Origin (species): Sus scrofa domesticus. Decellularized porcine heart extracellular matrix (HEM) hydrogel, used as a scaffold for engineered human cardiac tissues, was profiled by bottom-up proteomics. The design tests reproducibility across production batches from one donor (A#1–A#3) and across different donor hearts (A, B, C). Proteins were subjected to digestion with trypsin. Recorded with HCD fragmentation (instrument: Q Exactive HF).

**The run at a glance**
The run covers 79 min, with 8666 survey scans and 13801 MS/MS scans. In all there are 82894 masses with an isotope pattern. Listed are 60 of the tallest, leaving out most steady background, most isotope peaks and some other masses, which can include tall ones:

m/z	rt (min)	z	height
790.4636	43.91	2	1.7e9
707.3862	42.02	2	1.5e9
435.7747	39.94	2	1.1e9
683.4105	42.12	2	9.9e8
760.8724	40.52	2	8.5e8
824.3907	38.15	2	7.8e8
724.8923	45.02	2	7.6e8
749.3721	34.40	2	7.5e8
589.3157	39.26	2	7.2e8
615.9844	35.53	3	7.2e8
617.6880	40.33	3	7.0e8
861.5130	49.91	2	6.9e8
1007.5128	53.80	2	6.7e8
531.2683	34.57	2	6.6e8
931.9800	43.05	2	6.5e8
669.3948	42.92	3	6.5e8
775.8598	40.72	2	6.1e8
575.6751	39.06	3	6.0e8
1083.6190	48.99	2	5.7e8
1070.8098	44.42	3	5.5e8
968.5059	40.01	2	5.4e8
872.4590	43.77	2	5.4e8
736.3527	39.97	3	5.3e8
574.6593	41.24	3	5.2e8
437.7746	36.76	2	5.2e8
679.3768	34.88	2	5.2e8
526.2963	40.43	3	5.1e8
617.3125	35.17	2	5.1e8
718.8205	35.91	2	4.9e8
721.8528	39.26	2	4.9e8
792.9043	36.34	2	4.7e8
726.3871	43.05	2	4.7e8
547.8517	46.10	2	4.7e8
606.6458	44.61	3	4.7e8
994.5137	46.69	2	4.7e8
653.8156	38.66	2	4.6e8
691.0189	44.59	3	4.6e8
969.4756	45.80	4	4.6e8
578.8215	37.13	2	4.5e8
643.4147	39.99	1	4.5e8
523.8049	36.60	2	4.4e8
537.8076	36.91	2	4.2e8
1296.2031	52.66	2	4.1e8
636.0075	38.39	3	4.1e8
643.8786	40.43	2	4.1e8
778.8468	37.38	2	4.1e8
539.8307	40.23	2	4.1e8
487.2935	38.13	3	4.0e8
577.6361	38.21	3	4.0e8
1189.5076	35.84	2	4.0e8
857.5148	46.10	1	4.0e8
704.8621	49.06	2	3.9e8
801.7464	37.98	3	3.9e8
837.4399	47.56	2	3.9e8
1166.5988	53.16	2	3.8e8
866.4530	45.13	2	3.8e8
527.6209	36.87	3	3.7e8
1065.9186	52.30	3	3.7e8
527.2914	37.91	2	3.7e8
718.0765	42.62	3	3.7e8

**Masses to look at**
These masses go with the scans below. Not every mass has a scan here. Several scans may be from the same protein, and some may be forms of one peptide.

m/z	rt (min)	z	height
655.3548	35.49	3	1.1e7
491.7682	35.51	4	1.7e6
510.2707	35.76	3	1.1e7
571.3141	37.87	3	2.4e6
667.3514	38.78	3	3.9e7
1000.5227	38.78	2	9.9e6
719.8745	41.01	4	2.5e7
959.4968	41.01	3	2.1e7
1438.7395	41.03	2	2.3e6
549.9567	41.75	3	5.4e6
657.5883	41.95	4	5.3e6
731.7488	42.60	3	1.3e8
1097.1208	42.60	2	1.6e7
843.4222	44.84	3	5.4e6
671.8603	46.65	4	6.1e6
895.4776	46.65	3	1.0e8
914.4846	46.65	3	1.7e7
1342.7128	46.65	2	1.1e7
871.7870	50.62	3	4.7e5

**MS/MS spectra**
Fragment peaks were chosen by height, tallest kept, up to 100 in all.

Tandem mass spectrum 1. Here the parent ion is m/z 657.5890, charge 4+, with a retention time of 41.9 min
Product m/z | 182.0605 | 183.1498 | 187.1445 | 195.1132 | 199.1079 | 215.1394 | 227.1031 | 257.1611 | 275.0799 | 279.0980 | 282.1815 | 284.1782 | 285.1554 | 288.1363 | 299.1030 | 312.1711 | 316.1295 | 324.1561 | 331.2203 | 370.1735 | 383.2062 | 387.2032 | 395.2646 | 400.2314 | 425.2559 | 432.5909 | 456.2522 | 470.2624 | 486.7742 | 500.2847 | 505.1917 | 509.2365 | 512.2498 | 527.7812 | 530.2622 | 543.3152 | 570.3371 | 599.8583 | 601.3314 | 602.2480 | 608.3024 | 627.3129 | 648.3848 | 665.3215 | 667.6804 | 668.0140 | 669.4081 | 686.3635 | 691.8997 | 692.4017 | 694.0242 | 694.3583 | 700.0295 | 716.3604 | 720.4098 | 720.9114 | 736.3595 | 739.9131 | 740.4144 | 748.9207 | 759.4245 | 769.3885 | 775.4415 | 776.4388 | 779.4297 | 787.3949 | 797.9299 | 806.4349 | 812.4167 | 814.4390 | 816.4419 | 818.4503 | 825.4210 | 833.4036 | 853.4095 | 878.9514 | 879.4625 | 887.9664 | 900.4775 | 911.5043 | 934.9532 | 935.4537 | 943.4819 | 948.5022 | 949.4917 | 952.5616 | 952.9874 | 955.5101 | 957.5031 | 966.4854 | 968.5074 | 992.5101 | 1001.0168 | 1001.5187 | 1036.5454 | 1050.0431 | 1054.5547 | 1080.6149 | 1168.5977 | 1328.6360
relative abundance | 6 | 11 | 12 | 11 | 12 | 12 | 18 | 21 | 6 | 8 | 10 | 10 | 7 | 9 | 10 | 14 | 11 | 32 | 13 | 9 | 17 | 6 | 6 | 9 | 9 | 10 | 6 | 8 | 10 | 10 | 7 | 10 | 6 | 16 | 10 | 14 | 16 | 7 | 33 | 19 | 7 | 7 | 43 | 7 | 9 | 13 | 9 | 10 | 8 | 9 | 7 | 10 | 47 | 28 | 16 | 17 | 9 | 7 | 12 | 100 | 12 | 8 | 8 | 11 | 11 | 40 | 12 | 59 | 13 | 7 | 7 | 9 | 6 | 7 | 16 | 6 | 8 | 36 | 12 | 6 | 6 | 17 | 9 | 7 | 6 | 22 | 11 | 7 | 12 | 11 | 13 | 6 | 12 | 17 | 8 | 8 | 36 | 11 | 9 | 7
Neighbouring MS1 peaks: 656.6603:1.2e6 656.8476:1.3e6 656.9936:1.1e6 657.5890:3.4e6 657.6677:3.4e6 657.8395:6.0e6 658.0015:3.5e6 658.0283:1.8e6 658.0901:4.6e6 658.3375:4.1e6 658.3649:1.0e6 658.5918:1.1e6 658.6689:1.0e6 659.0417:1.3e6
Ions assigned:
- y2, 331.2203
- y7++, 486.7742
- y8++, 543.3152
- y9++, 599.8583
- y10++, 648.3848
- y10+++, 432.5909
- y11++, 691.8997
- y12++, 720.4098
- y13++, 748.9207
- y14++, 806.4349
- y15++, 887.9664
- y17++, 1001.0168
- y17+++, 667.6804
- y18+++, 700.0295
- b2, 215.1394
- b4, 530.2622
- b5, 627.3129
- b7, 853.4095
- y6-NH3, 818.4503
- y7-NH3, 955.5101
- y13-H2O++, 739.9131
- y13-NH3++, 740.4144
- y16-H2O++, 943.4819
- y17-NH3++, 992.5101
- b3-H2O, 383.2062
- b4-H2O, 512.2498
- a2, 187.1445
- a7, 825.4210
- int(EPP), 324.1561
- int(PEYD), 505.1917
- int(PPEYD), 602.2480
- y17+++ isotope, 668.0140
- y11++ isotope, 692.4017
- y12++ isotope, 720.9114
- y17++ isotope, 1001.5187
Possible peptides:
1. LTWEPPEYDGGSPILHYVLERR, 0.99

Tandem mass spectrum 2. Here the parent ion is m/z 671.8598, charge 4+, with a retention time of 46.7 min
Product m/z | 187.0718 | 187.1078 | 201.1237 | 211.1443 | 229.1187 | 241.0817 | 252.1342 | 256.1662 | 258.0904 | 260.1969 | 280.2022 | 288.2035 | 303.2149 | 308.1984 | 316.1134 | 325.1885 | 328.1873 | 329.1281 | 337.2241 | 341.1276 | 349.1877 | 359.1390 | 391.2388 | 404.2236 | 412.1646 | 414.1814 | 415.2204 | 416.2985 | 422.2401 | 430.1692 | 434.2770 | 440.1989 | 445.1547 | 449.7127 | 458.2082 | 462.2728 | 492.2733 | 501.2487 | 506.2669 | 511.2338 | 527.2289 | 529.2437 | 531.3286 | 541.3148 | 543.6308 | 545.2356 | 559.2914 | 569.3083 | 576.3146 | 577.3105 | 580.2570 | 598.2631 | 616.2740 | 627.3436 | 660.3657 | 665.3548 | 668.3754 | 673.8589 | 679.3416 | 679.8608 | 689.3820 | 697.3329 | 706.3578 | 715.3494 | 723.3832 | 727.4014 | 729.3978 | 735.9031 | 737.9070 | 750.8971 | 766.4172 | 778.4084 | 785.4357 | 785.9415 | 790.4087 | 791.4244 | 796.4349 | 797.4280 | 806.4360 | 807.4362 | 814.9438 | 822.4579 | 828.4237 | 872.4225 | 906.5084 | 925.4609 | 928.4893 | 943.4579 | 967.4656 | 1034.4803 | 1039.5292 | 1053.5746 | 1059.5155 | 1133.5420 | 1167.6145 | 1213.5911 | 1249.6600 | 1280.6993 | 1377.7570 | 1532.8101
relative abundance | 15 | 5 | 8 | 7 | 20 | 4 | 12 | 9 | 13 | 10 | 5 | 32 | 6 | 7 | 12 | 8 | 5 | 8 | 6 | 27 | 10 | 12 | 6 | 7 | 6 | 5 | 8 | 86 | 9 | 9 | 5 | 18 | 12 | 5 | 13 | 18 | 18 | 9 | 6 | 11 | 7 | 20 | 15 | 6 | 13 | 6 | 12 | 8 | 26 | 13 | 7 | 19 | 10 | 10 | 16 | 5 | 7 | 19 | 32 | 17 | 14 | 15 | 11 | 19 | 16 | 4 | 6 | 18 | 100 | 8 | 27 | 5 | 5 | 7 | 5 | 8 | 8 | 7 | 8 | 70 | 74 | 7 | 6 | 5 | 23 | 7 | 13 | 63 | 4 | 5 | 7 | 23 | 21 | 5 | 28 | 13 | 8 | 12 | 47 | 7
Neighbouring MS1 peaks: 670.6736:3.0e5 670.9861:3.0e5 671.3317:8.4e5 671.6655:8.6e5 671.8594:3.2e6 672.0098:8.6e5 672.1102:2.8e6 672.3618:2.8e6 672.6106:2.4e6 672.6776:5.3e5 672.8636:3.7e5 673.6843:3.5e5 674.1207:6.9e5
Ions assigned:
- y2, 303.2149
- y3, 416.2985
- y4, 531.3286
- y5, 660.3657
- y6, 807.4362
- y6++, 404.2236
- y7, 906.5084
- y8, 1053.5746
- y9, 1167.6145
- y10, 1280.6993
- y11, 1377.7570
- y11++, 689.3820
- y12++, 737.9070
- y12+++, 492.2733
- y13++, 766.4172
- y14++, 814.9438
- y14+++, 543.6308
- b3, 329.1281
- b5, 529.2437
- b6, 616.2740
- b7, 715.3494
- b8, 828.4237
- b9, 943.4579
- y6-NH3, 790.4087
- y12-NH3++, 729.3978
- y14-NH3++, 806.4360
- y22-H2O++, 1249.6600
- b4-H2O, 412.1646
- b5-H2O, 511.2338
- b6-H2O, 598.2631
- b7-H2O, 697.3329
- a5, 501.2487
- int(VS), 187.1078
- int(TV), 201.1237
- int(IP), 211.1443
- int(LD), 229.1187
- int(PGP), 252.1342
- int(PC[+57.0215]), 258.0904
- int(PPI), 308.1984
- int(PIN), 325.1885
- int(VLD), 328.1873
- int(PC[+57.0215]T-H2O), 341.1276
- int(PGPP), 349.1877
- int(PC[+57.0215]T), 359.1390
- int(SVLD), 415.2204
- int(PPIN), 422.2401
- int(PC[+57.0215]TV), 458.2082
- int(PGPPI), 462.2728
- int(PC[+57.0215]TVS), 545.2356
- int(PPINF), 569.3083
- int(PGPPIN), 576.3146
- int(PPINFV), 668.3754
Possible peptides:
1. APC[+57.0215]TVSVLDIPGPPINFVFEDIRK, 0.99

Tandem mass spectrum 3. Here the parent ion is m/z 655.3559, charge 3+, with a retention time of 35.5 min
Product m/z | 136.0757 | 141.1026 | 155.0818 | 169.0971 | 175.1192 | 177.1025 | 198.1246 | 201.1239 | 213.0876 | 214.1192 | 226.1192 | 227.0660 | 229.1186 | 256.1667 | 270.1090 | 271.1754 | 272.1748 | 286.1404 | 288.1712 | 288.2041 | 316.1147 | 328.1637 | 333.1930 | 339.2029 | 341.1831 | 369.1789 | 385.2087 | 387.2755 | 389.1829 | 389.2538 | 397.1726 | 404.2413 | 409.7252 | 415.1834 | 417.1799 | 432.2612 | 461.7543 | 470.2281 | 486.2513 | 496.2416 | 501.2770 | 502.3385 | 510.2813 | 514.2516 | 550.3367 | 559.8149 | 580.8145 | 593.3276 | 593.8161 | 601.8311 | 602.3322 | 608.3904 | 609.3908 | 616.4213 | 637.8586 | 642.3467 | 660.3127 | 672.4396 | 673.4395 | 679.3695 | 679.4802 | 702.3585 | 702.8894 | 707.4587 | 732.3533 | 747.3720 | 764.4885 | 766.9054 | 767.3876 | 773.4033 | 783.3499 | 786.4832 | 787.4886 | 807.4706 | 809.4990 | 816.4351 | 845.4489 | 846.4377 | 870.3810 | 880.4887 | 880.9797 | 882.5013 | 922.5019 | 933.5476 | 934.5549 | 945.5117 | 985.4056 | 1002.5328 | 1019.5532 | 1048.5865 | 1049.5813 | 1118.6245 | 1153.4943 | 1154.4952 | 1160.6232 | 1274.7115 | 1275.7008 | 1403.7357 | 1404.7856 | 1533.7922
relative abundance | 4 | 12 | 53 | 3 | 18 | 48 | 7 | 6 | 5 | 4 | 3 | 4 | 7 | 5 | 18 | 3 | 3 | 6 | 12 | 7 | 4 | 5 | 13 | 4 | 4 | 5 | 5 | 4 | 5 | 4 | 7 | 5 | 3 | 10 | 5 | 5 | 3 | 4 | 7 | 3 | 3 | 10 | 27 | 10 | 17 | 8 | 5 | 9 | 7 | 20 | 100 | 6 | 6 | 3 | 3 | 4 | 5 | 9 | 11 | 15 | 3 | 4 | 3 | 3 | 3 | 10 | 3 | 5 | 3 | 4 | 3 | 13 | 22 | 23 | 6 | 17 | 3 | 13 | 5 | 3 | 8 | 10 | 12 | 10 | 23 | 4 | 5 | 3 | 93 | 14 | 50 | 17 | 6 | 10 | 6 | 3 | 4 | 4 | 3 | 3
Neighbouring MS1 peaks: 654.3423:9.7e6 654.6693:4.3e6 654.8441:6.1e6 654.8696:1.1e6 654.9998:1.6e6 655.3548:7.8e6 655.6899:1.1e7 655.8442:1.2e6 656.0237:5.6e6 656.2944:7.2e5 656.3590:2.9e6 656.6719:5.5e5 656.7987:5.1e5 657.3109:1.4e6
Ions assigned:
- y1, 175.1192
- y2, 288.2041
- y3, 387.2755
- y4, 550.3367
- y6, 807.4706
- y6++, 404.2413
- y7, 922.5019
- y7++, 461.7543
- y8, 1019.5532
- y8++, 510.2813
- y9, 1118.6245
- y9++, 559.8149
- y11, 1274.7115
- y11++, 637.8586
- y13++, 766.9054
- y14++, 816.4351
- y15++, 880.4887
- b2, 333.1930
- b3, 432.2612
- b6, 747.3720
- b7, 846.4377
- b8, 945.5117
- y2-NH3, 271.1754
- y8-NH3, 1002.5328
- y8-H2O++, 501.2770
- a1, 177.1025
- int(GVV), 256.1667
- int(EGV), 286.1404
- int(EEG), 316.1147
- int(PDK), 341.1831
- int(EGVV), 385.2087
- int(VEEG), 415.1834
- int(PDKE), 470.2281
- int(PDKEYV), 732.3533
- imm. Y, 136.0757
Possible peptides:
1. [+57.0215]-FKVEEGVVPDKEYVLR, 0.85

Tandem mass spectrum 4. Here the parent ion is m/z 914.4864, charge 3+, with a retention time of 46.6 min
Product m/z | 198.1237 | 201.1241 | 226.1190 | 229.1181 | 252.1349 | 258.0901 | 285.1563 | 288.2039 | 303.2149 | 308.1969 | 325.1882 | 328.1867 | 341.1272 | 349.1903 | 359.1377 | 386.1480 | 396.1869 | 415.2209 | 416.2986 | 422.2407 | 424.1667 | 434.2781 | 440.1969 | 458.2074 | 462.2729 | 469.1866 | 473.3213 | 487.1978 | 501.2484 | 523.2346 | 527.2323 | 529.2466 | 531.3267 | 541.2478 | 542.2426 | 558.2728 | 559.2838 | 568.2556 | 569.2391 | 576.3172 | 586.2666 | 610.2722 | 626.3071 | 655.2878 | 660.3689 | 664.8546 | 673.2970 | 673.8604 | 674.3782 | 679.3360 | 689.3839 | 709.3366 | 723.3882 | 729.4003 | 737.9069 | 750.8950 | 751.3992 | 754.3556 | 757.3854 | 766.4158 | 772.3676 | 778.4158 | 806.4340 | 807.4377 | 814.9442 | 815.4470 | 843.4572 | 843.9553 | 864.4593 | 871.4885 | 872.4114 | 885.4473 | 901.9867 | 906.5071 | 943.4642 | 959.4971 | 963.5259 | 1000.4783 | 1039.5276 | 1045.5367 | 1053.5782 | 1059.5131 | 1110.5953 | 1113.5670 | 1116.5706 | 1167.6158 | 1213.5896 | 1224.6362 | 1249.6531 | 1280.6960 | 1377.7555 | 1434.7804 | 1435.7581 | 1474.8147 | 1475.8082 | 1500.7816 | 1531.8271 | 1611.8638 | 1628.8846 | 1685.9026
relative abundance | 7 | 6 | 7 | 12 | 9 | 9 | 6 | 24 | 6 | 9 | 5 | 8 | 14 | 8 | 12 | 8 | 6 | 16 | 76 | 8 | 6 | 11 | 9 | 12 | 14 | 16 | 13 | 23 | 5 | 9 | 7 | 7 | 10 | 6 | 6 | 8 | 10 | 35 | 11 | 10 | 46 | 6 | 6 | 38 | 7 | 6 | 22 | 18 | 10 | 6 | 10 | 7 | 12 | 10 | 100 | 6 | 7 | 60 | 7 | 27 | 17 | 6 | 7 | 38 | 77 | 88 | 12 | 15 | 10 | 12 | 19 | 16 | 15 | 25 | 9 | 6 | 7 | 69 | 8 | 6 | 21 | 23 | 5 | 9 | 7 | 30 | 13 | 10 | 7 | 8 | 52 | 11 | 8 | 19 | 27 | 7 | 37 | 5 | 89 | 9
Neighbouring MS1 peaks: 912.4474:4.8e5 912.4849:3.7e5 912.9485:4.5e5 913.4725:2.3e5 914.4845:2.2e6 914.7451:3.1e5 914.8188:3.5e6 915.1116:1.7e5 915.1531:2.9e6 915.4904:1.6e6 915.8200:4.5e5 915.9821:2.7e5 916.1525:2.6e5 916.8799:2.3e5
Relative to scan 2, the neutral mass is about 57.03 Da heavier. Recurring here: scan 2's y8, y9, y10, y11, y11++, y12++, y13++ and y14++. Moved by the same mass: that scan's b3 to 386.1480, b5 to 586.2666, b6 to 673.2970, b7 to 772.3676, b8 to 885.4473.
Ions assigned:
- y2, 303.2149
- y3, 416.2986
- y4, 531.3267
- y5, 660.3689
- y6, 807.4377
- y7, 906.5071
- y8, 1053.5782
- y9, 1167.6158
- y10, 1280.6960
- y11, 1377.7555
- y11++, 689.3839
- y12, 1474.8147
- y12++, 737.9069
- y13, 1531.8271
- y13++, 766.4158
- y14, 1628.8846
- y14++, 814.9442
- y15++, 871.4885
- b2, 226.1190
- b3, 386.1480
- b4, 487.1978
- b5, 586.2666
- b6, 673.2970
- b7, 772.3676
- b8, 885.4473
- b9, 1000.4783
- b10, 1113.5670
- y12-NH3++, 729.4003
- y14-NH3, 1611.8638
- y14-NH3++, 806.4340
- y22-H2O++, 1249.6531
- b4-H2O, 469.1866
- b5-H2O, 568.2556
- b6-H2O, 655.2878
- b7-H2O, 754.3556
- a2, 198.1237
- a5, 558.2728
- int(TV), 201.1241
- int(LD), 229.1181
- int(PGP), 252.1349
- int(PC[+57.0215]), 258.0901
- int(PPI), 308.1969
- int(PIN), 325.1882
- int(VLD), 328.1867
- int(PC[+57.0215]T-H2O), 341.1272
- int(PGPP), 349.1903
- int(PC[+57.0215]T), 359.1377
- int(SVLD), 415.2209
- int(PPIN), 422.2407
- int(PC[+57.0215]TV), 458.2074
- int(PGPPI), 462.2729
- int(PGPPIN), 576.3172
- y14++ isotope, 815.4470
- y12 isotope, 1475.8082
Possible peptides:
1. [+57.0215]-APC[+57.0215]TVSVLDIPGPPINFVFEDIRK, 0.75

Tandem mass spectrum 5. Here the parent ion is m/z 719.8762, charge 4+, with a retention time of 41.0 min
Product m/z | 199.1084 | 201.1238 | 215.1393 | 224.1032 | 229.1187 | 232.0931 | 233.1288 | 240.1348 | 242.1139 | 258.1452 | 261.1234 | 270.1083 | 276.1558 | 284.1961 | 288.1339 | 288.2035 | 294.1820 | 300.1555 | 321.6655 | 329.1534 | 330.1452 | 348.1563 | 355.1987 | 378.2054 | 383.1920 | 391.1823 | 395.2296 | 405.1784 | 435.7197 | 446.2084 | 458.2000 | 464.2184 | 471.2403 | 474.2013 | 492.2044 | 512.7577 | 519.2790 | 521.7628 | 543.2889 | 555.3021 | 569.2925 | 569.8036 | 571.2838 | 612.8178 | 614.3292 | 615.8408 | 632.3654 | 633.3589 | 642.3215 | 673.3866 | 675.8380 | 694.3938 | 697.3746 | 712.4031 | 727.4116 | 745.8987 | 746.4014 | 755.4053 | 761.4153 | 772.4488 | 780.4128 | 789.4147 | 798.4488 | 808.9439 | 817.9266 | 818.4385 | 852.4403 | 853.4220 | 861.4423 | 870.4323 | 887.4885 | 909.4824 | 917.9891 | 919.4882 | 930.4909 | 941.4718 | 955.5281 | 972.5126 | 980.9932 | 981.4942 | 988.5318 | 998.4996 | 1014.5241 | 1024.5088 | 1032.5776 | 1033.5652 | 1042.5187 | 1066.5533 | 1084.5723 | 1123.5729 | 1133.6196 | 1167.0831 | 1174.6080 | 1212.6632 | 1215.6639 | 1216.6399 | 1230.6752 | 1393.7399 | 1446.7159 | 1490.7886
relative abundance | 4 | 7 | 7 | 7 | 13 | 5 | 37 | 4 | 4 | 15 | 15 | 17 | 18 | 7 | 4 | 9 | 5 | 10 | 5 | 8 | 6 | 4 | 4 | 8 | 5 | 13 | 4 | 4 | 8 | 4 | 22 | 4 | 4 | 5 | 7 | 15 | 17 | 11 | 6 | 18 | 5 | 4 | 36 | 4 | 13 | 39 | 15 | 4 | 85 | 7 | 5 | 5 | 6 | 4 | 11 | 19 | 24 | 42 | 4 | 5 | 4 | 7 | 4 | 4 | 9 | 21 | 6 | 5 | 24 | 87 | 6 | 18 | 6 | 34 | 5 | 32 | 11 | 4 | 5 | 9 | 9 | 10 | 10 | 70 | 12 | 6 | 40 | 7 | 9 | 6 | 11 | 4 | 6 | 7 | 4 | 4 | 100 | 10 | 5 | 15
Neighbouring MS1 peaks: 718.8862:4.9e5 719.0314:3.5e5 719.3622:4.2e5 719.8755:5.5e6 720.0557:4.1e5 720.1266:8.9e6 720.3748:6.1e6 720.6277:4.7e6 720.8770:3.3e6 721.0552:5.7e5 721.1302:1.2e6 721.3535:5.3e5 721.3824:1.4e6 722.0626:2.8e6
Ions assigned:
- y2, 276.1558
- y3, 391.1823
- y4, 519.2790
- y5, 632.3654
- y6, 818.4385
- y7, 919.4882
- y8, 1032.5776
- y9, 1133.6196
- y10, 1230.6752
- y10++, 615.8408
- y11, 1393.7399
- y11++, 697.3746
- y12, 1490.7886
- y12++, 745.8987
- y13++, 789.4147
- y14++, 817.9266
- y15++, 861.4423
- y16++, 917.9891
- b3, 329.1534
- b4, 458.2000
- b5, 571.2838
- b6, 642.3215
- b6++, 321.6655
- b7, 755.4053
- b7++, 378.2054
- b8, 870.4323
- b8++, 435.7197
- b9, 941.4718
- b9++, 471.2403
- b10, 1042.5187
- b10++, 521.7628
- y2-H2O, 258.1452
- y10-H2O, 1212.6632
- y13-H2O++, 780.4128
- y15-H2O++, 852.4403
- b10-H2O, 1024.5088
- b10-H2O++, 512.7577
- b12-H2O++, 612.8178
- a5, 543.2889
- a6, 614.3292
- a7, 727.4116
- a10, 1014.5241
- int(PT), 199.1084
- int(IS), 201.1238
- int(TI), 215.1393
- int(GSP-H2O), 224.1032
- int(LD), 229.1187
- int(SGS), 232.0931
- int(PY-CO), 233.1288
- int(GSP), 242.1139
- int(PY), 261.1234
- int(TW), 288.1339
- int(ALD), 300.1555
- int(SPY-H2O), 330.1452
- int(SPY), 348.1563
- int(GSPY), 405.1784
- int(PTITWL), 712.4031
- y12++ isotope, 746.4014
Possible peptides:
1. RGDEIALDATISGSPYPTITWLKDEK, 0.99

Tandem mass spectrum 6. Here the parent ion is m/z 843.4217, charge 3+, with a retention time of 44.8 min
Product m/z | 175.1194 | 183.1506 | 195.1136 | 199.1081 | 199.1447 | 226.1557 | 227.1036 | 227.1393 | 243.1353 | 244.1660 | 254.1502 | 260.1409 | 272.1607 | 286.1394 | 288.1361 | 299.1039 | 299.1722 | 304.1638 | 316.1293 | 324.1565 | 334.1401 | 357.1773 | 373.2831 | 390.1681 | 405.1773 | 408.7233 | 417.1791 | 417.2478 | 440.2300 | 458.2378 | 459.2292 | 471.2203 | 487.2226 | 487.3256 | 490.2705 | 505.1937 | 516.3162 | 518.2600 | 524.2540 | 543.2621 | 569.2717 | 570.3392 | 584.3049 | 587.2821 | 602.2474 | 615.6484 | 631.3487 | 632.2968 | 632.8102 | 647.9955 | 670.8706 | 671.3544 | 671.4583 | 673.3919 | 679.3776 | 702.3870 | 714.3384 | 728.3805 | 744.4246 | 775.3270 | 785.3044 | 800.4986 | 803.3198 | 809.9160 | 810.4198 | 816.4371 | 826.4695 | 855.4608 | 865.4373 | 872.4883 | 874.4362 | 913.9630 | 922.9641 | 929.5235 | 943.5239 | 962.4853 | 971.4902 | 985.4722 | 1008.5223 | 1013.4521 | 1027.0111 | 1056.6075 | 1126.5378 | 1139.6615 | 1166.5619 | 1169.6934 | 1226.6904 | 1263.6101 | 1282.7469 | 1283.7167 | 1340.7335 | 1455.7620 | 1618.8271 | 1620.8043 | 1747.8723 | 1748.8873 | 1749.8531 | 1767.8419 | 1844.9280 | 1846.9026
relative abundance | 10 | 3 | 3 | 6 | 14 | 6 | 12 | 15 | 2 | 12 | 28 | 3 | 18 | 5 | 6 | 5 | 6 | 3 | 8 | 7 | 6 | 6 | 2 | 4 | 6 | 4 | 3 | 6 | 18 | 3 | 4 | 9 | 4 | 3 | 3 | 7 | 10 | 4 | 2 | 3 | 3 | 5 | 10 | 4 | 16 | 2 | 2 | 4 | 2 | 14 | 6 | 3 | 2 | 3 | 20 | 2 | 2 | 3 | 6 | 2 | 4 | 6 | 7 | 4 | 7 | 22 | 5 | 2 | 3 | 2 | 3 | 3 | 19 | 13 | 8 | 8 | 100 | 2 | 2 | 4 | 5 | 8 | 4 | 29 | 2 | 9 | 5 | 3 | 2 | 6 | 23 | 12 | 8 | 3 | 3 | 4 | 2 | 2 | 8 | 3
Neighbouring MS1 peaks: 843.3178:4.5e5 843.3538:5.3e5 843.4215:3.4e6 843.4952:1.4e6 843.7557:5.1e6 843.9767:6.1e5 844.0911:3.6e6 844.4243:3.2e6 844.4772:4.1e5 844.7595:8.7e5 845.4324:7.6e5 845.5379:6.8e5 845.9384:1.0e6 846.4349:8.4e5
Ions assigned:
- y1, 175.1194
- y2, 304.1638
- y3, 417.2478
- y4, 516.3162
- y5, 679.3776
- y6, 816.4371
- y6++, 408.7233
- y7, 929.5235
- y9, 1139.6615
- y9++, 570.3392
- y10, 1226.6904
- y11, 1283.7167
- y12, 1340.7335
- y12++, 670.8706
- y13, 1455.7620
- y13++, 728.3805
- y14, 1618.8271
- y14++, 809.9160
- y15, 1747.8723
- y15++, 874.4362
- y16, 1844.9280
- y16++, 922.9641
- y17++, 971.4902
- b2, 272.1607
- b3, 458.2378
- b4, 587.2821
- y15-H2O++, 865.4373
- y16-H2O++, 913.9630
- y17-H2O++, 962.4853
- y18-H2O++, 1027.0111
- b2-H2O, 254.1502
- b3-H2O, 440.2300
- b4-H2O, 569.2717
- a2, 244.1660
- int(PP), 195.1136
- int(EP-CO), 199.1081
- int(EP), 227.1036
- int(LE), 243.1353
- int(TW-CO), 260.1409
- int(TW), 288.1361
- int(WE), 316.1293
- int(EPP), 324.1565
- int(PEY), 390.1681
- int(TWE), 417.1791
- int(PPEY), 487.2226
- int(PEYD), 505.1937
- int(PPEYD), 602.2474
- y14++ isotope, 810.4198
- y15 isotope, 1748.8873
Possible peptides:
1. [+57.0215]-LTWEPPEYDGGSPILHYVLER, 0.65

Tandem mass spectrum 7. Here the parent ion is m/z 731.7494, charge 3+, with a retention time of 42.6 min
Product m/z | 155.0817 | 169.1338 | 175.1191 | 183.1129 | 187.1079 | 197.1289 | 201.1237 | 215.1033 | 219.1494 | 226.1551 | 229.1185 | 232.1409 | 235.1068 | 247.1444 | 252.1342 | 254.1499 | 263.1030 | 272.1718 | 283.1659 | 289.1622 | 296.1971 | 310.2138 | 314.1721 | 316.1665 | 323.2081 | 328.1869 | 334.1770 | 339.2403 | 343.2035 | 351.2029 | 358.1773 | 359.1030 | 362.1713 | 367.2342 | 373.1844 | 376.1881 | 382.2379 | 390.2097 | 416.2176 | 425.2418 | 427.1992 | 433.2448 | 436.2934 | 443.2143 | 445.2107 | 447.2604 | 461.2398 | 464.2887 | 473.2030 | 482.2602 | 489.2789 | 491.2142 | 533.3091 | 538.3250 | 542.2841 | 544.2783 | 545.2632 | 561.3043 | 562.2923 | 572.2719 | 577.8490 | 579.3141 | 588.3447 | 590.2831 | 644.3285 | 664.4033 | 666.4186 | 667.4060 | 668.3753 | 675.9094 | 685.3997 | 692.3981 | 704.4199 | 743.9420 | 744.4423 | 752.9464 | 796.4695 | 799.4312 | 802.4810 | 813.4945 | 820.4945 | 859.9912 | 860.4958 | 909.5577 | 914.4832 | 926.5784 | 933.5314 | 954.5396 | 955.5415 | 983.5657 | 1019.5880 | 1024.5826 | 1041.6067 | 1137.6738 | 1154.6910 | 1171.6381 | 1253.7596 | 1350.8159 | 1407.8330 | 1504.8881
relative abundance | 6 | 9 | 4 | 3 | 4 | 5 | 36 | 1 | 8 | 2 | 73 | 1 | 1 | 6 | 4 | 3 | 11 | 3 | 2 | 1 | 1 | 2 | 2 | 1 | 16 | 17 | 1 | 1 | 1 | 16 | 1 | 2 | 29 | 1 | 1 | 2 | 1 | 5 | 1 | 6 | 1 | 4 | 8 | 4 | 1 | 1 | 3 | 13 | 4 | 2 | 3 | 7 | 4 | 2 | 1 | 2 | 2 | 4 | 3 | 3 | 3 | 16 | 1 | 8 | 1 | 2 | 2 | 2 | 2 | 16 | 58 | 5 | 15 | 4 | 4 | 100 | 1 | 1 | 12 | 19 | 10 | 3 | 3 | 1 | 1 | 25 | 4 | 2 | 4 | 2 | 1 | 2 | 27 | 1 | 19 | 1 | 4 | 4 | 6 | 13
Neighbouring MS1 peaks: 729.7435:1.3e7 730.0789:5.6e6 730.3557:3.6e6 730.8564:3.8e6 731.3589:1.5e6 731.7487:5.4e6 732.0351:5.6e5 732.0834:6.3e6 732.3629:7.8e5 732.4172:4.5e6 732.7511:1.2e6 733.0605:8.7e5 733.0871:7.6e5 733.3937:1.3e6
Ions assigned:
- y1, 175.1191
- y2, 289.1622
- y3, 390.2097
- y4, 489.2789
- y5, 588.3447
- y6, 685.3997
- y6++, 343.2035
- y7, 813.4945
- y8, 926.5784
- y9, 1041.6067
- y10, 1154.6910
- y10++, 577.8490
- y11, 1253.7596
- y12, 1350.8159
- y12++, 675.9094
- y13, 1407.8330
- y13++, 704.4199
- y14, 1504.8881
- y14++, 752.9464
- y15++, 802.4810
- y16++, 859.9912
- y17++, 933.5314
- b2, 229.1185
- b3, 328.1869
- b5, 590.2831
- y3-NH3, 373.1844
- y6-NH3, 668.3753
- y7-NH3, 796.4695
- y8-NH3, 909.5577
- y9-NH3, 1024.5826
- y10-NH3, 1137.6738
- y14-H2O++, 743.9420
- b5-H2O, 572.2719
- a2, 201.1237
- int(PG), 155.0817
- int(VP-CO), 169.1338
- int(DV-CO), 187.1079
- int(VP), 197.1289
- int(DV), 215.1033
- int(VF-CO), 219.1494
- int(KP), 226.1551
- int(FD-CO), 235.1068
- int(VF), 247.1444
- int(PGP), 252.1342
- int(VPG), 254.1499
- int(FD), 263.1030
- int(PVV), 296.1971
- int(PVL), 310.2138
- int(LKP), 339.2403
- int(VPGP), 351.2029
- int(EVF-H2O), 358.1773
- int(VFD), 362.1713
- int(GPVL), 367.2342
- int(EVF), 376.1881
- int(PVLD), 425.2418
- int(VFDV), 461.2398
- int(PGPVL), 464.2887
- int(EVFD), 491.2142
- int(PVLDL), 538.3250
- int(PGPVLD), 579.3141
- int(PVLDLK), 666.4186
- y14-H2O++ isotope, 744.4423
- y16++ isotope, 860.4958
Possible peptides:
1. VEVFDVPGPVLDLKPVVTNR, 0.99

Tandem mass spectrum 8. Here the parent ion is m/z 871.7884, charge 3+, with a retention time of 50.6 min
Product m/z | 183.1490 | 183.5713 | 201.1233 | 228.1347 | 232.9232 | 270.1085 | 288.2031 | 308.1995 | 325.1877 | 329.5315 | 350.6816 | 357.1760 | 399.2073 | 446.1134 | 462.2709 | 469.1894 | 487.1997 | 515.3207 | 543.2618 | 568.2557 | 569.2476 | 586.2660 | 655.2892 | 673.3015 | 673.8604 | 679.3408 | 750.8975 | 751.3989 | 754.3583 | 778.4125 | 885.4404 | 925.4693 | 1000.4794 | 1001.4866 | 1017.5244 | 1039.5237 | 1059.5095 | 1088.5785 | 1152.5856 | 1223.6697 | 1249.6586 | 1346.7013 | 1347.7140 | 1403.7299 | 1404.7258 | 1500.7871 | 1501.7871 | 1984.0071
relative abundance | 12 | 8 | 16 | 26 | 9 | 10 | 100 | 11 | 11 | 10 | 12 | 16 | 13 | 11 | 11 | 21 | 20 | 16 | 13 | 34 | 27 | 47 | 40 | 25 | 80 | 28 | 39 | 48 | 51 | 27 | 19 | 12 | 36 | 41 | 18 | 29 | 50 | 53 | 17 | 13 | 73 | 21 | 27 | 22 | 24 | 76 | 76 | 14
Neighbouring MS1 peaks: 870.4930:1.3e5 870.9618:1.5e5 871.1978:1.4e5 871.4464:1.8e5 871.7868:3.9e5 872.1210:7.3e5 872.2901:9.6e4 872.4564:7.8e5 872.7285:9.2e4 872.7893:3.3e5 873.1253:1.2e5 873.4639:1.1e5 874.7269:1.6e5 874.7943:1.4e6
Ions assigned:
- y2, 288.2031
- y5, 679.3408
- y6, 778.4125
- y7, 925.4693
- y8, 1039.5237
- y10, 1249.6586
- y11, 1346.7013
- y11++, 673.8604
- y12, 1403.7299
- y13, 1500.7871
- y13++, 750.8975
- b4, 487.1997
- b5, 586.2660
- b6, 673.3015
- b8, 885.4404
- b9, 1000.4794
- b4-H2O, 469.1894
- b5-H2O, 568.2557
- b6-H2O, 655.2892
- b7-H2O, 754.3583
- int(TV), 201.1233
- int(IN), 228.1347
- int(PPI), 308.1995
- int(PIN), 325.1877
- int(PGPPI), 462.2709
- y13++ isotope, 751.3989
- b9 isotope, 1001.4866
- y11 isotope, 1347.7140
- y12 isotope, 1404.7258
- y13 isotope, 1501.7871
Possible peptides:
1. [+57.0215]-APC[+57.0215]TVSVLDIPGPPINFVFEDIR, 0.75

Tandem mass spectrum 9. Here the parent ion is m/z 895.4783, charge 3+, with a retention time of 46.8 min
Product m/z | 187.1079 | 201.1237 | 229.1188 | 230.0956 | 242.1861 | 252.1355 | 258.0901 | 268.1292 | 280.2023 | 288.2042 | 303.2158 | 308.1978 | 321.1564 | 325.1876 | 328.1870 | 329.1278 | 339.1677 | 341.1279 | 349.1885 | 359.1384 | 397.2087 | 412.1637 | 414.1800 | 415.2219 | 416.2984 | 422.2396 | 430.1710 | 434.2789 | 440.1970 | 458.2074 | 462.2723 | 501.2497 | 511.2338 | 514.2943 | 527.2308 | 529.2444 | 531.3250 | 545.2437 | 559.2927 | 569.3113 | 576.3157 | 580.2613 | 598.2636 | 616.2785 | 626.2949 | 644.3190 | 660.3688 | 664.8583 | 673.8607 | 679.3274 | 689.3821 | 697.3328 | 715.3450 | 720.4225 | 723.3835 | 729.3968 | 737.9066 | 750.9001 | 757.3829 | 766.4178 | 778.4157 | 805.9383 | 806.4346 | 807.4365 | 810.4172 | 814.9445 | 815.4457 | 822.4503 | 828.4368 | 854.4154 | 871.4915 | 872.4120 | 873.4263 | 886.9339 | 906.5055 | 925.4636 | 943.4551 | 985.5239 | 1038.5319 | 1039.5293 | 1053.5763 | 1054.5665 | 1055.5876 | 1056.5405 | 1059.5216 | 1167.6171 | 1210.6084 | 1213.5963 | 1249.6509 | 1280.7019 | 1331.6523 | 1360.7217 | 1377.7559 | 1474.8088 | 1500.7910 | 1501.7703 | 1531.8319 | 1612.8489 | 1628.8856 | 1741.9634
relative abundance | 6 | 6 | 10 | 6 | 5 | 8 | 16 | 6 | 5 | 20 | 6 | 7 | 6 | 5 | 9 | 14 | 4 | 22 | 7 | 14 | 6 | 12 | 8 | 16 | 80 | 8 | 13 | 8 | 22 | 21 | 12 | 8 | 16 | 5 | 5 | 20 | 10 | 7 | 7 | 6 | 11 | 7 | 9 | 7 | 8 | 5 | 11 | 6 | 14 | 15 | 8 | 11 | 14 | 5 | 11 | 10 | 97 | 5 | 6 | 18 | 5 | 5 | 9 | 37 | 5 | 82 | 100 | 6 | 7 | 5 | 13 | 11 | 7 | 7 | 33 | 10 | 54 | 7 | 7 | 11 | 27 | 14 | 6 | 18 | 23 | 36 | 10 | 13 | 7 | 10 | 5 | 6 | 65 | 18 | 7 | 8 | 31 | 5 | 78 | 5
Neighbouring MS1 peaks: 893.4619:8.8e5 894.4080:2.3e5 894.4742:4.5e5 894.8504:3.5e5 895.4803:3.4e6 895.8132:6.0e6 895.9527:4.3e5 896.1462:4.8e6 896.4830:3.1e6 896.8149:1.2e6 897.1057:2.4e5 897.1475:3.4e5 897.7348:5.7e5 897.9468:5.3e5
Same neutral mass as scan 2, at another charge and at about the same time. Shared peaks include scan 2's y8, y9, y10, y11, y11++, y12++, y13++ and y14++.
Ions assigned:
- y2, 303.2158
- y3, 416.2984
- y4, 531.3250
- y5, 660.3688
- y6, 807.4365
- y7, 906.5055
- y8, 1053.5763
- y9, 1167.6171
- y10, 1280.7019
- y11, 1377.7559
- y11++, 689.3821
- y12, 1474.8088
- y12++, 737.9066
- y13, 1531.8319
- y13++, 766.4178
- y14, 1628.8856
- y14++, 814.9445
- y15, 1741.9634
- y15++, 871.4915
- b3, 329.1278
- b5, 529.2444
- b6, 616.2785
- b7, 715.3450
- b8, 828.4368
- b9, 943.4551
- b10, 1056.5405
- b12, 1210.6084
- y4-NH3, 514.2943
- y11-NH3, 1360.7217
- y12-NH3++, 729.3968
- y14-H2O++, 805.9383
- y14-NH3++, 806.4346
- y22-H2O++, 1249.6509
- b4-H2O, 412.1637
- b5-H2O, 511.2338
- b6-H2O, 598.2636
- b7-H2O, 697.3328
- b8-H2O, 810.4172
- b10-H2O, 1038.5319
- a5, 501.2497
- int(VS), 187.1079
- int(TV), 201.1237
- int(LD), 229.1188
- int(PC[+57.0215]-CO), 230.0956
- int(PGP), 252.1355
- int(PC[+57.0215]), 258.0901
- int(PPI), 308.1978
- int(PIN), 325.1876
- int(VLD), 328.1870
- int(PC[+57.0215]T-H2O), 341.1279
- int(PGPP), 349.1885
- int(PC[+57.0215]T), 359.1384
- int(SVLD), 415.2219
- int(PPIN), 422.2396
- int(PC[+57.0215]TV), 458.2074
- int(PGPPI), 462.2723
- int(PC[+57.0215]TVS), 545.2437
- int(PPINF), 569.3113
- int(PGPPIN), 576.3157
- y14++ isotope, 815.4457
Possible peptides:
1. APC[+57.0215]TVSVLDIPGPPINFVFEDIRK, 0.98

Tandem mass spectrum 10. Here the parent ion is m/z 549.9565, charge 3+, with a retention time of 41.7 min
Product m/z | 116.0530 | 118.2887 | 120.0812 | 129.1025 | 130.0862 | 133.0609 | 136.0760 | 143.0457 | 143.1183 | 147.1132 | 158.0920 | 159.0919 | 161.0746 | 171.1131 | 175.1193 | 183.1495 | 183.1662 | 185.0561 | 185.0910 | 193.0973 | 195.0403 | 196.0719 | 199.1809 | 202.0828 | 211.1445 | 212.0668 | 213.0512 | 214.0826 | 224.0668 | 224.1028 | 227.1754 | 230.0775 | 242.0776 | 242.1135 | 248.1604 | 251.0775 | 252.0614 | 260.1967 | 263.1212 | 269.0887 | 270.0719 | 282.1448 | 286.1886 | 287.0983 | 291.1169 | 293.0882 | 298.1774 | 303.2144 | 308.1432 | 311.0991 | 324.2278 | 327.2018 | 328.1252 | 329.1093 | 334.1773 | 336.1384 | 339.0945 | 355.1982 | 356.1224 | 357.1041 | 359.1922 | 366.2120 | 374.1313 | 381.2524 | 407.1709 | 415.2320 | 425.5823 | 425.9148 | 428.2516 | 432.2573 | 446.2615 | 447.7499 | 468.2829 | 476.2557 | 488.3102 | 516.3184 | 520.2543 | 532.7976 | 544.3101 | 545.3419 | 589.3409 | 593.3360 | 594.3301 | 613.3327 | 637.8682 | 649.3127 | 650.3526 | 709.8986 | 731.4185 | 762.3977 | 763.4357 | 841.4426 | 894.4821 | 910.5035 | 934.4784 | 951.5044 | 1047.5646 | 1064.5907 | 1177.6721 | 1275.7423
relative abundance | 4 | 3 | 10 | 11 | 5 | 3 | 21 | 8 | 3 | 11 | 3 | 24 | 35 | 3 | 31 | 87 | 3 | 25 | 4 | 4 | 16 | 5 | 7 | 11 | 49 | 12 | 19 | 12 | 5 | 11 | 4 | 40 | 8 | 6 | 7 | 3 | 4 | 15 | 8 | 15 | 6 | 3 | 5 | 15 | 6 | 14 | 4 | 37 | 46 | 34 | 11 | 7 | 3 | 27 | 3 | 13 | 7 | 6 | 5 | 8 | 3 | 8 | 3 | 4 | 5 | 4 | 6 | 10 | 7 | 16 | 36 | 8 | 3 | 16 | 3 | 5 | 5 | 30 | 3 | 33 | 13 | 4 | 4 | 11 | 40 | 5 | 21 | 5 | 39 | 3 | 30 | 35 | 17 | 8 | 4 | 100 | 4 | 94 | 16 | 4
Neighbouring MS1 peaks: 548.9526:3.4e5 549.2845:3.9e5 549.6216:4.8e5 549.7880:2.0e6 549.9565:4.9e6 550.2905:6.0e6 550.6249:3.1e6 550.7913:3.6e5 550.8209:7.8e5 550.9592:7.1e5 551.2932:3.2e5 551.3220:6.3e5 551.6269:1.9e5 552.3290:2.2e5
Ions assigned:
- y1, 175.1193
- y2, 303.2144
- y3, 432.2573
- y4, 545.3419
- y5, 731.4185
- y5++, 366.2120
- y6, 894.4821
- y6++, 447.7499
- y7, 951.5044
- y7++, 476.2557
- y8, 1064.5907
- y8++, 532.7976
- y9, 1177.6721
- y9++, 589.3409
- y10++, 637.8682
- y12++, 709.8986
- b2, 230.0775
- b3, 287.0983
- b4, 374.1313
- y1-NH3, 158.0920
- y2-NH3, 286.1886
- y3-NH3, 415.2320
- y7-NH3, 934.4784
- y8-NH3, 1047.5646
- b2-H2O, 212.0668
- b2-NH3, 213.0512
- b3-H2O, 269.0887
- b3-NH3, 270.0719
- b4-H2O, 356.1224
- b4-NH3, 357.1041
- a2, 202.0828
- int(LG-CO), 143.1183
- int(LG), 171.1131
- int(PI-CO), 183.1495
- int(SP), 185.0910
- int(IL-CO), 199.1809
- int(PI), 211.1445
- int(GSP-H2O), 224.1028
- int(IL), 227.1754
- int(GSP), 242.1135
- int(SPI), 298.1774
- int(PIL), 324.2278
- int(LGY), 334.1773
- int(GSPI), 355.1982
- int(PILG), 381.2524
- int(GYW), 407.1709
- int(LGYW), 520.2543
- int(PILGY), 544.3101
- imm. Y, 136.0760
- imm. W, 159.0919
Possible peptides:
1. DNGSPILGYWLEKR, 0.99

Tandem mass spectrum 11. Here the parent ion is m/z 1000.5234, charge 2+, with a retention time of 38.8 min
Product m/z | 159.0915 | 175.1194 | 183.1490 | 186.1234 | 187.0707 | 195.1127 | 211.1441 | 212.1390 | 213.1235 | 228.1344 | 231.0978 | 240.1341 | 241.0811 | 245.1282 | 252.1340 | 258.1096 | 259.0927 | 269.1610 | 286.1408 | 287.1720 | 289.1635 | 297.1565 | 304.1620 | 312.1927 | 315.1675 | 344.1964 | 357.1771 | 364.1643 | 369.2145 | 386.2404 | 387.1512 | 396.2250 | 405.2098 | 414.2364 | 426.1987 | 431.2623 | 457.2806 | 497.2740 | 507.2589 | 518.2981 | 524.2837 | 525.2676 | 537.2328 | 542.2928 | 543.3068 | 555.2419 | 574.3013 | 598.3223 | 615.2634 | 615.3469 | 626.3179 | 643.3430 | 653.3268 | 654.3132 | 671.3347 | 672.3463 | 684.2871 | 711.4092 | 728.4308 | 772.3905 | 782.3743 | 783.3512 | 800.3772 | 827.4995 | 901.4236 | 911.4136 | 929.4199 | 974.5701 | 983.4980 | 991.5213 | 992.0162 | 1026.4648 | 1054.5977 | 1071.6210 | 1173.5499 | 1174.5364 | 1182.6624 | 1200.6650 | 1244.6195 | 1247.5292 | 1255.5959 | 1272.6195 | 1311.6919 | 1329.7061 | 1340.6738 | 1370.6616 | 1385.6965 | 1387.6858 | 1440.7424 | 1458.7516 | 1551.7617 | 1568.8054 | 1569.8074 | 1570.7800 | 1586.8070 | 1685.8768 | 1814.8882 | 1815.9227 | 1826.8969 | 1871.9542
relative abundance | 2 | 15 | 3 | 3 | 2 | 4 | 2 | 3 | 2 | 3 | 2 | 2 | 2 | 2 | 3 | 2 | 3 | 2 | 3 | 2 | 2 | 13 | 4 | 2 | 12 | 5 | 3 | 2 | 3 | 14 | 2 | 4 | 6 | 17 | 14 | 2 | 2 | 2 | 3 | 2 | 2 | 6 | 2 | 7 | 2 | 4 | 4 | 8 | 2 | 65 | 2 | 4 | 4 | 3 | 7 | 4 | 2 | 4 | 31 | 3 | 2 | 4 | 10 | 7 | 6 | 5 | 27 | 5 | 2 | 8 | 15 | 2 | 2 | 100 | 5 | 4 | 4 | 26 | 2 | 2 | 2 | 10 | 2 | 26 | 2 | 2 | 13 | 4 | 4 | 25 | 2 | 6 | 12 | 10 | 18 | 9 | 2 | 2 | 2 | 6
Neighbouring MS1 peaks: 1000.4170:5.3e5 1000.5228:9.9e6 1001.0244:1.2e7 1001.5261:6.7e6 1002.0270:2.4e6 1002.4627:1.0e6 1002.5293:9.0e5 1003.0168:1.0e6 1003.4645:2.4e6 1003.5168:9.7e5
Ions assigned:
- y1, 175.1194
- y2, 304.1620
- y3, 405.2098
- y4, 518.2981
- y5, 615.3469
- y6, 728.4308
- y7, 827.4995
- y8, 974.5701
- y9, 1071.6210
- y10, 1200.6650
- y11, 1329.7061
- y12, 1458.7516
- y13, 1586.8070
- y14, 1685.8768
- y16, 1871.9542
- b2, 186.1234
- b3, 315.1675
- b4, 414.2364
- b5, 542.2928
- b6, 671.3347
- b7, 800.3772
- b8, 929.4199
- b9, 1026.4648
- b10, 1173.5499
- b11, 1272.6195
- b12, 1385.6965
- y5-NH3, 598.3223
- y6-NH3, 711.4092
- y9-NH3, 1054.5977
- y10-H2O, 1182.6624
- y11-H2O, 1311.6919
- y12-H2O, 1440.7424
- y13-H2O, 1568.8054
- b3-H2O, 297.1565
- b4-H2O, 396.2250
- b5-H2O, 524.2837
- b5-NH3, 525.2676
- b6-H2O, 653.3268
- b6-NH3, 654.3132
- b7-H2O, 782.3743
- b7-NH3, 783.3512
- b8-H2O, 911.4136
- b11-NH3, 1255.5959
- a3, 287.1720
- a4, 386.2404
- a6, 643.3430
- a8, 901.4236
- a11, 1244.6195
- precursor-H2O++, 991.5213
- precursor-NH3++, 992.0162
- int(LP-CO), 183.1490
- int(GE), 187.0707
- int(LP), 211.1441
- int(VQ), 228.1344
- int(TE), 231.0978
- int(EE-H2O), 241.0811
- int(PF), 245.1282
- int(QE), 258.1096
- int(EE), 259.0927
- int(GEV), 286.1408
- int(PLT), 312.1927
- int(PFV), 344.1964
- int(EVQ), 357.1771
- int(QEE), 387.1512
- int(PFVL), 457.2806
Possible peptides:
1. KGEVQEEEPFVLPLTER, 0.99

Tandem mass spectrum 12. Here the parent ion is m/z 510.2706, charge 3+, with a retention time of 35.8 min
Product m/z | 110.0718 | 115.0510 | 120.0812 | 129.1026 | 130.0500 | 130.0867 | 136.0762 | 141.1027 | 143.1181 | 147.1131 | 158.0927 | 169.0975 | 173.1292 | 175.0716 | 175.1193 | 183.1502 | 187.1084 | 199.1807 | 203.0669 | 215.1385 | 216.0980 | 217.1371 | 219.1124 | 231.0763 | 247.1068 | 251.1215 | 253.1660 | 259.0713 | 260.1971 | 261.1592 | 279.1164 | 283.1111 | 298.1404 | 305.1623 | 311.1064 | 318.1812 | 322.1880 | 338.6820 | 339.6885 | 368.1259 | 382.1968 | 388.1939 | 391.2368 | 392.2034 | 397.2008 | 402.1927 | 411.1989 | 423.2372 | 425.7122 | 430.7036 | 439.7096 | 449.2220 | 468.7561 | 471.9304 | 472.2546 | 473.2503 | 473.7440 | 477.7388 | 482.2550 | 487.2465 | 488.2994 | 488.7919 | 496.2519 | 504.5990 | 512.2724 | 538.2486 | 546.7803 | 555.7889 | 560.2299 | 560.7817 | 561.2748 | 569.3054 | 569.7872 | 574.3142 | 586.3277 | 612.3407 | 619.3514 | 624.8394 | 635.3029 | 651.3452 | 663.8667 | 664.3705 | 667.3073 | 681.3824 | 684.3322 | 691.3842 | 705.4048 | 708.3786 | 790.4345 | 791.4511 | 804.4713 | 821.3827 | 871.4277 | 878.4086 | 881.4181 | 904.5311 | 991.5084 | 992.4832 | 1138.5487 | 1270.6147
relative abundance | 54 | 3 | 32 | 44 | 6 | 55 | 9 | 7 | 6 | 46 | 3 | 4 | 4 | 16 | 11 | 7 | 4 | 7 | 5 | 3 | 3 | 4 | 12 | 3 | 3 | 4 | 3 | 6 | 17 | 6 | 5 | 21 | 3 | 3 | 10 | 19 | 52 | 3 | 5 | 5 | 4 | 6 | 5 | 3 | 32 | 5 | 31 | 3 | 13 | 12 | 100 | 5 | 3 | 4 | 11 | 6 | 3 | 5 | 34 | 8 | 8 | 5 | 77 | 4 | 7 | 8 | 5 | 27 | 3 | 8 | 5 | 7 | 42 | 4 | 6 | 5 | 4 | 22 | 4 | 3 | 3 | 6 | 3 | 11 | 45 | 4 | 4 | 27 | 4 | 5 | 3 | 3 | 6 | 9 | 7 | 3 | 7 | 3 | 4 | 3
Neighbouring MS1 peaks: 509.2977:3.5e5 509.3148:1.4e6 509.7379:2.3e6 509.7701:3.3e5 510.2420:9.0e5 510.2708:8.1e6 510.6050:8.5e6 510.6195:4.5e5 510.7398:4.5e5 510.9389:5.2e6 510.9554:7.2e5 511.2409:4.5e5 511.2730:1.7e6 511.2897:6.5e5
Ions assigned:
- y1, 147.1131
- y2, 260.1971
- y3, 391.2368
- y7++, 423.2372
- y11++, 663.8667
- y12+++, 471.9304
- b2, 203.0669
- b4, 472.2546
- b5, 569.3054
- b6, 684.3322
- b7, 821.3827
- b7++, 411.1989
- b8, 878.4086
- b8++, 439.7096
- b9, 991.5084
- b9++, 496.2519
- b10, 1138.5487
- b10++, 569.7872
- b11++, 635.3029
- y1-H2O, 129.1026
- y1-NH3, 130.0867
- y6-NH3, 691.3842
- b3-H2O, 298.1404
- b6-NH3, 667.3073
- b7-H2O++, 402.1927
- b8-H2O++, 430.7036
- b9-H2O++, 487.2465
- b10-H2O++, 560.7817
- b10-NH3++, 561.2748
- a2, 175.0716
- precursor-NH3+++, 504.5990
- int(FM-CO), 251.1215
- int(LF), 261.1592
- int(FM), 279.1164
- int(GLF), 318.1812
- int(LFM), 392.2034
- int(GLFM), 449.2220
- imm. H, 110.0718
- imm. F, 120.0812
Possible peptides:
1. DSLRPDHGLFMIK, 0.99

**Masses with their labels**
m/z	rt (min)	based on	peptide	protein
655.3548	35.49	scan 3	[+57.0215]-FKVEEGVVPDKEYVLR	Titin (A0A8D0P1X1)
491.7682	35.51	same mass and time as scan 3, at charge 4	[+57.0215]-FKVEEGVVPDKEYVLR	Titin (A0A8D0P1X1)
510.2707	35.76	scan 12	DSLRPDHGLFMIK	Titin (A0A8D0P1X1)
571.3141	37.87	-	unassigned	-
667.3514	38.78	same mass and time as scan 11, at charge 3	KGEVQEEEPFVLPLTER	Titin (A0A8D0P1X1)
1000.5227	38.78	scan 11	KGEVQEEEPFVLPLTER	Titin (A0A8D0P1X1)
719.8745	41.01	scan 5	RGDEIALDATISGSPYPTITWLKDEK	Titin (A0A8D0P1X1)
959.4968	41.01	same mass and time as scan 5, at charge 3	RGDEIALDATISGSPYPTITWLKDEK	Titin (A0A8D0P1X1)
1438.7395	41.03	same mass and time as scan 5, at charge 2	RGDEIALDATISGSPYPTITWLKDEK	Titin (A0A8D0P1X1)
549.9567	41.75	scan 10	DNGSPILGYWLEKR	Titin (A0A8D0P1X1)
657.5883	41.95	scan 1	LTWEPPEYDGGSPILHYVLERR	Titin (A0A8D0P1X1)
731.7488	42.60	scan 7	VEVFDVPGPVLDLKPVVTNR	Titin (A0A8D0P1X1)
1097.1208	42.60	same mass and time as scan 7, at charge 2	VEVFDVPGPVLDLKPVVTNR	Titin (A0A8D0P1X1)
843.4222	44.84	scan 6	[+57.0215]-LTWEPPEYDGGSPILHYVLER (uncertain)	Titin (A0A8D0P1X1), if the peptide is right
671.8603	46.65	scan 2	APC[+57.0215]TVSVLDIPGPPINFVFEDIRK	Titin (A0A8D0P1X1)
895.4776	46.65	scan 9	APC[+57.0215]TVSVLDIPGPPINFVFEDIRK	Titin (A0A8D0P1X1)
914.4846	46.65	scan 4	[+57.0215]-APC[+57.0215]TVSVLDIPGPPINFVFEDIRK (uncertain)	Titin (A0A8D0P1X1), if the peptide is right
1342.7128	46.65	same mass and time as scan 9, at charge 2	APC[+57.0215]TVSVLDIPGPPINFVFEDIRK	Titin (A0A8D0P1X1)
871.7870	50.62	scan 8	[+57.0215]-APC[+57.0215]TVSVLDIPGPPINFVFEDIR (uncertain)	Titin (A0A8D0P1X1), if the peptide is right

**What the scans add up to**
- Scans 1, 2, 3, 5, 7, 9, 10, 11 and 12: 8 peptides of Titin (A0A8D0P1X1). These scans cover residues 7952-7967, 8106-8127, 8301-8326, 8345-8361, 8378-8390, 8400-8423, 8536-8549 and 8799-8818 of its 27034 residues. Scans 4, 6 and 8 may belong here too.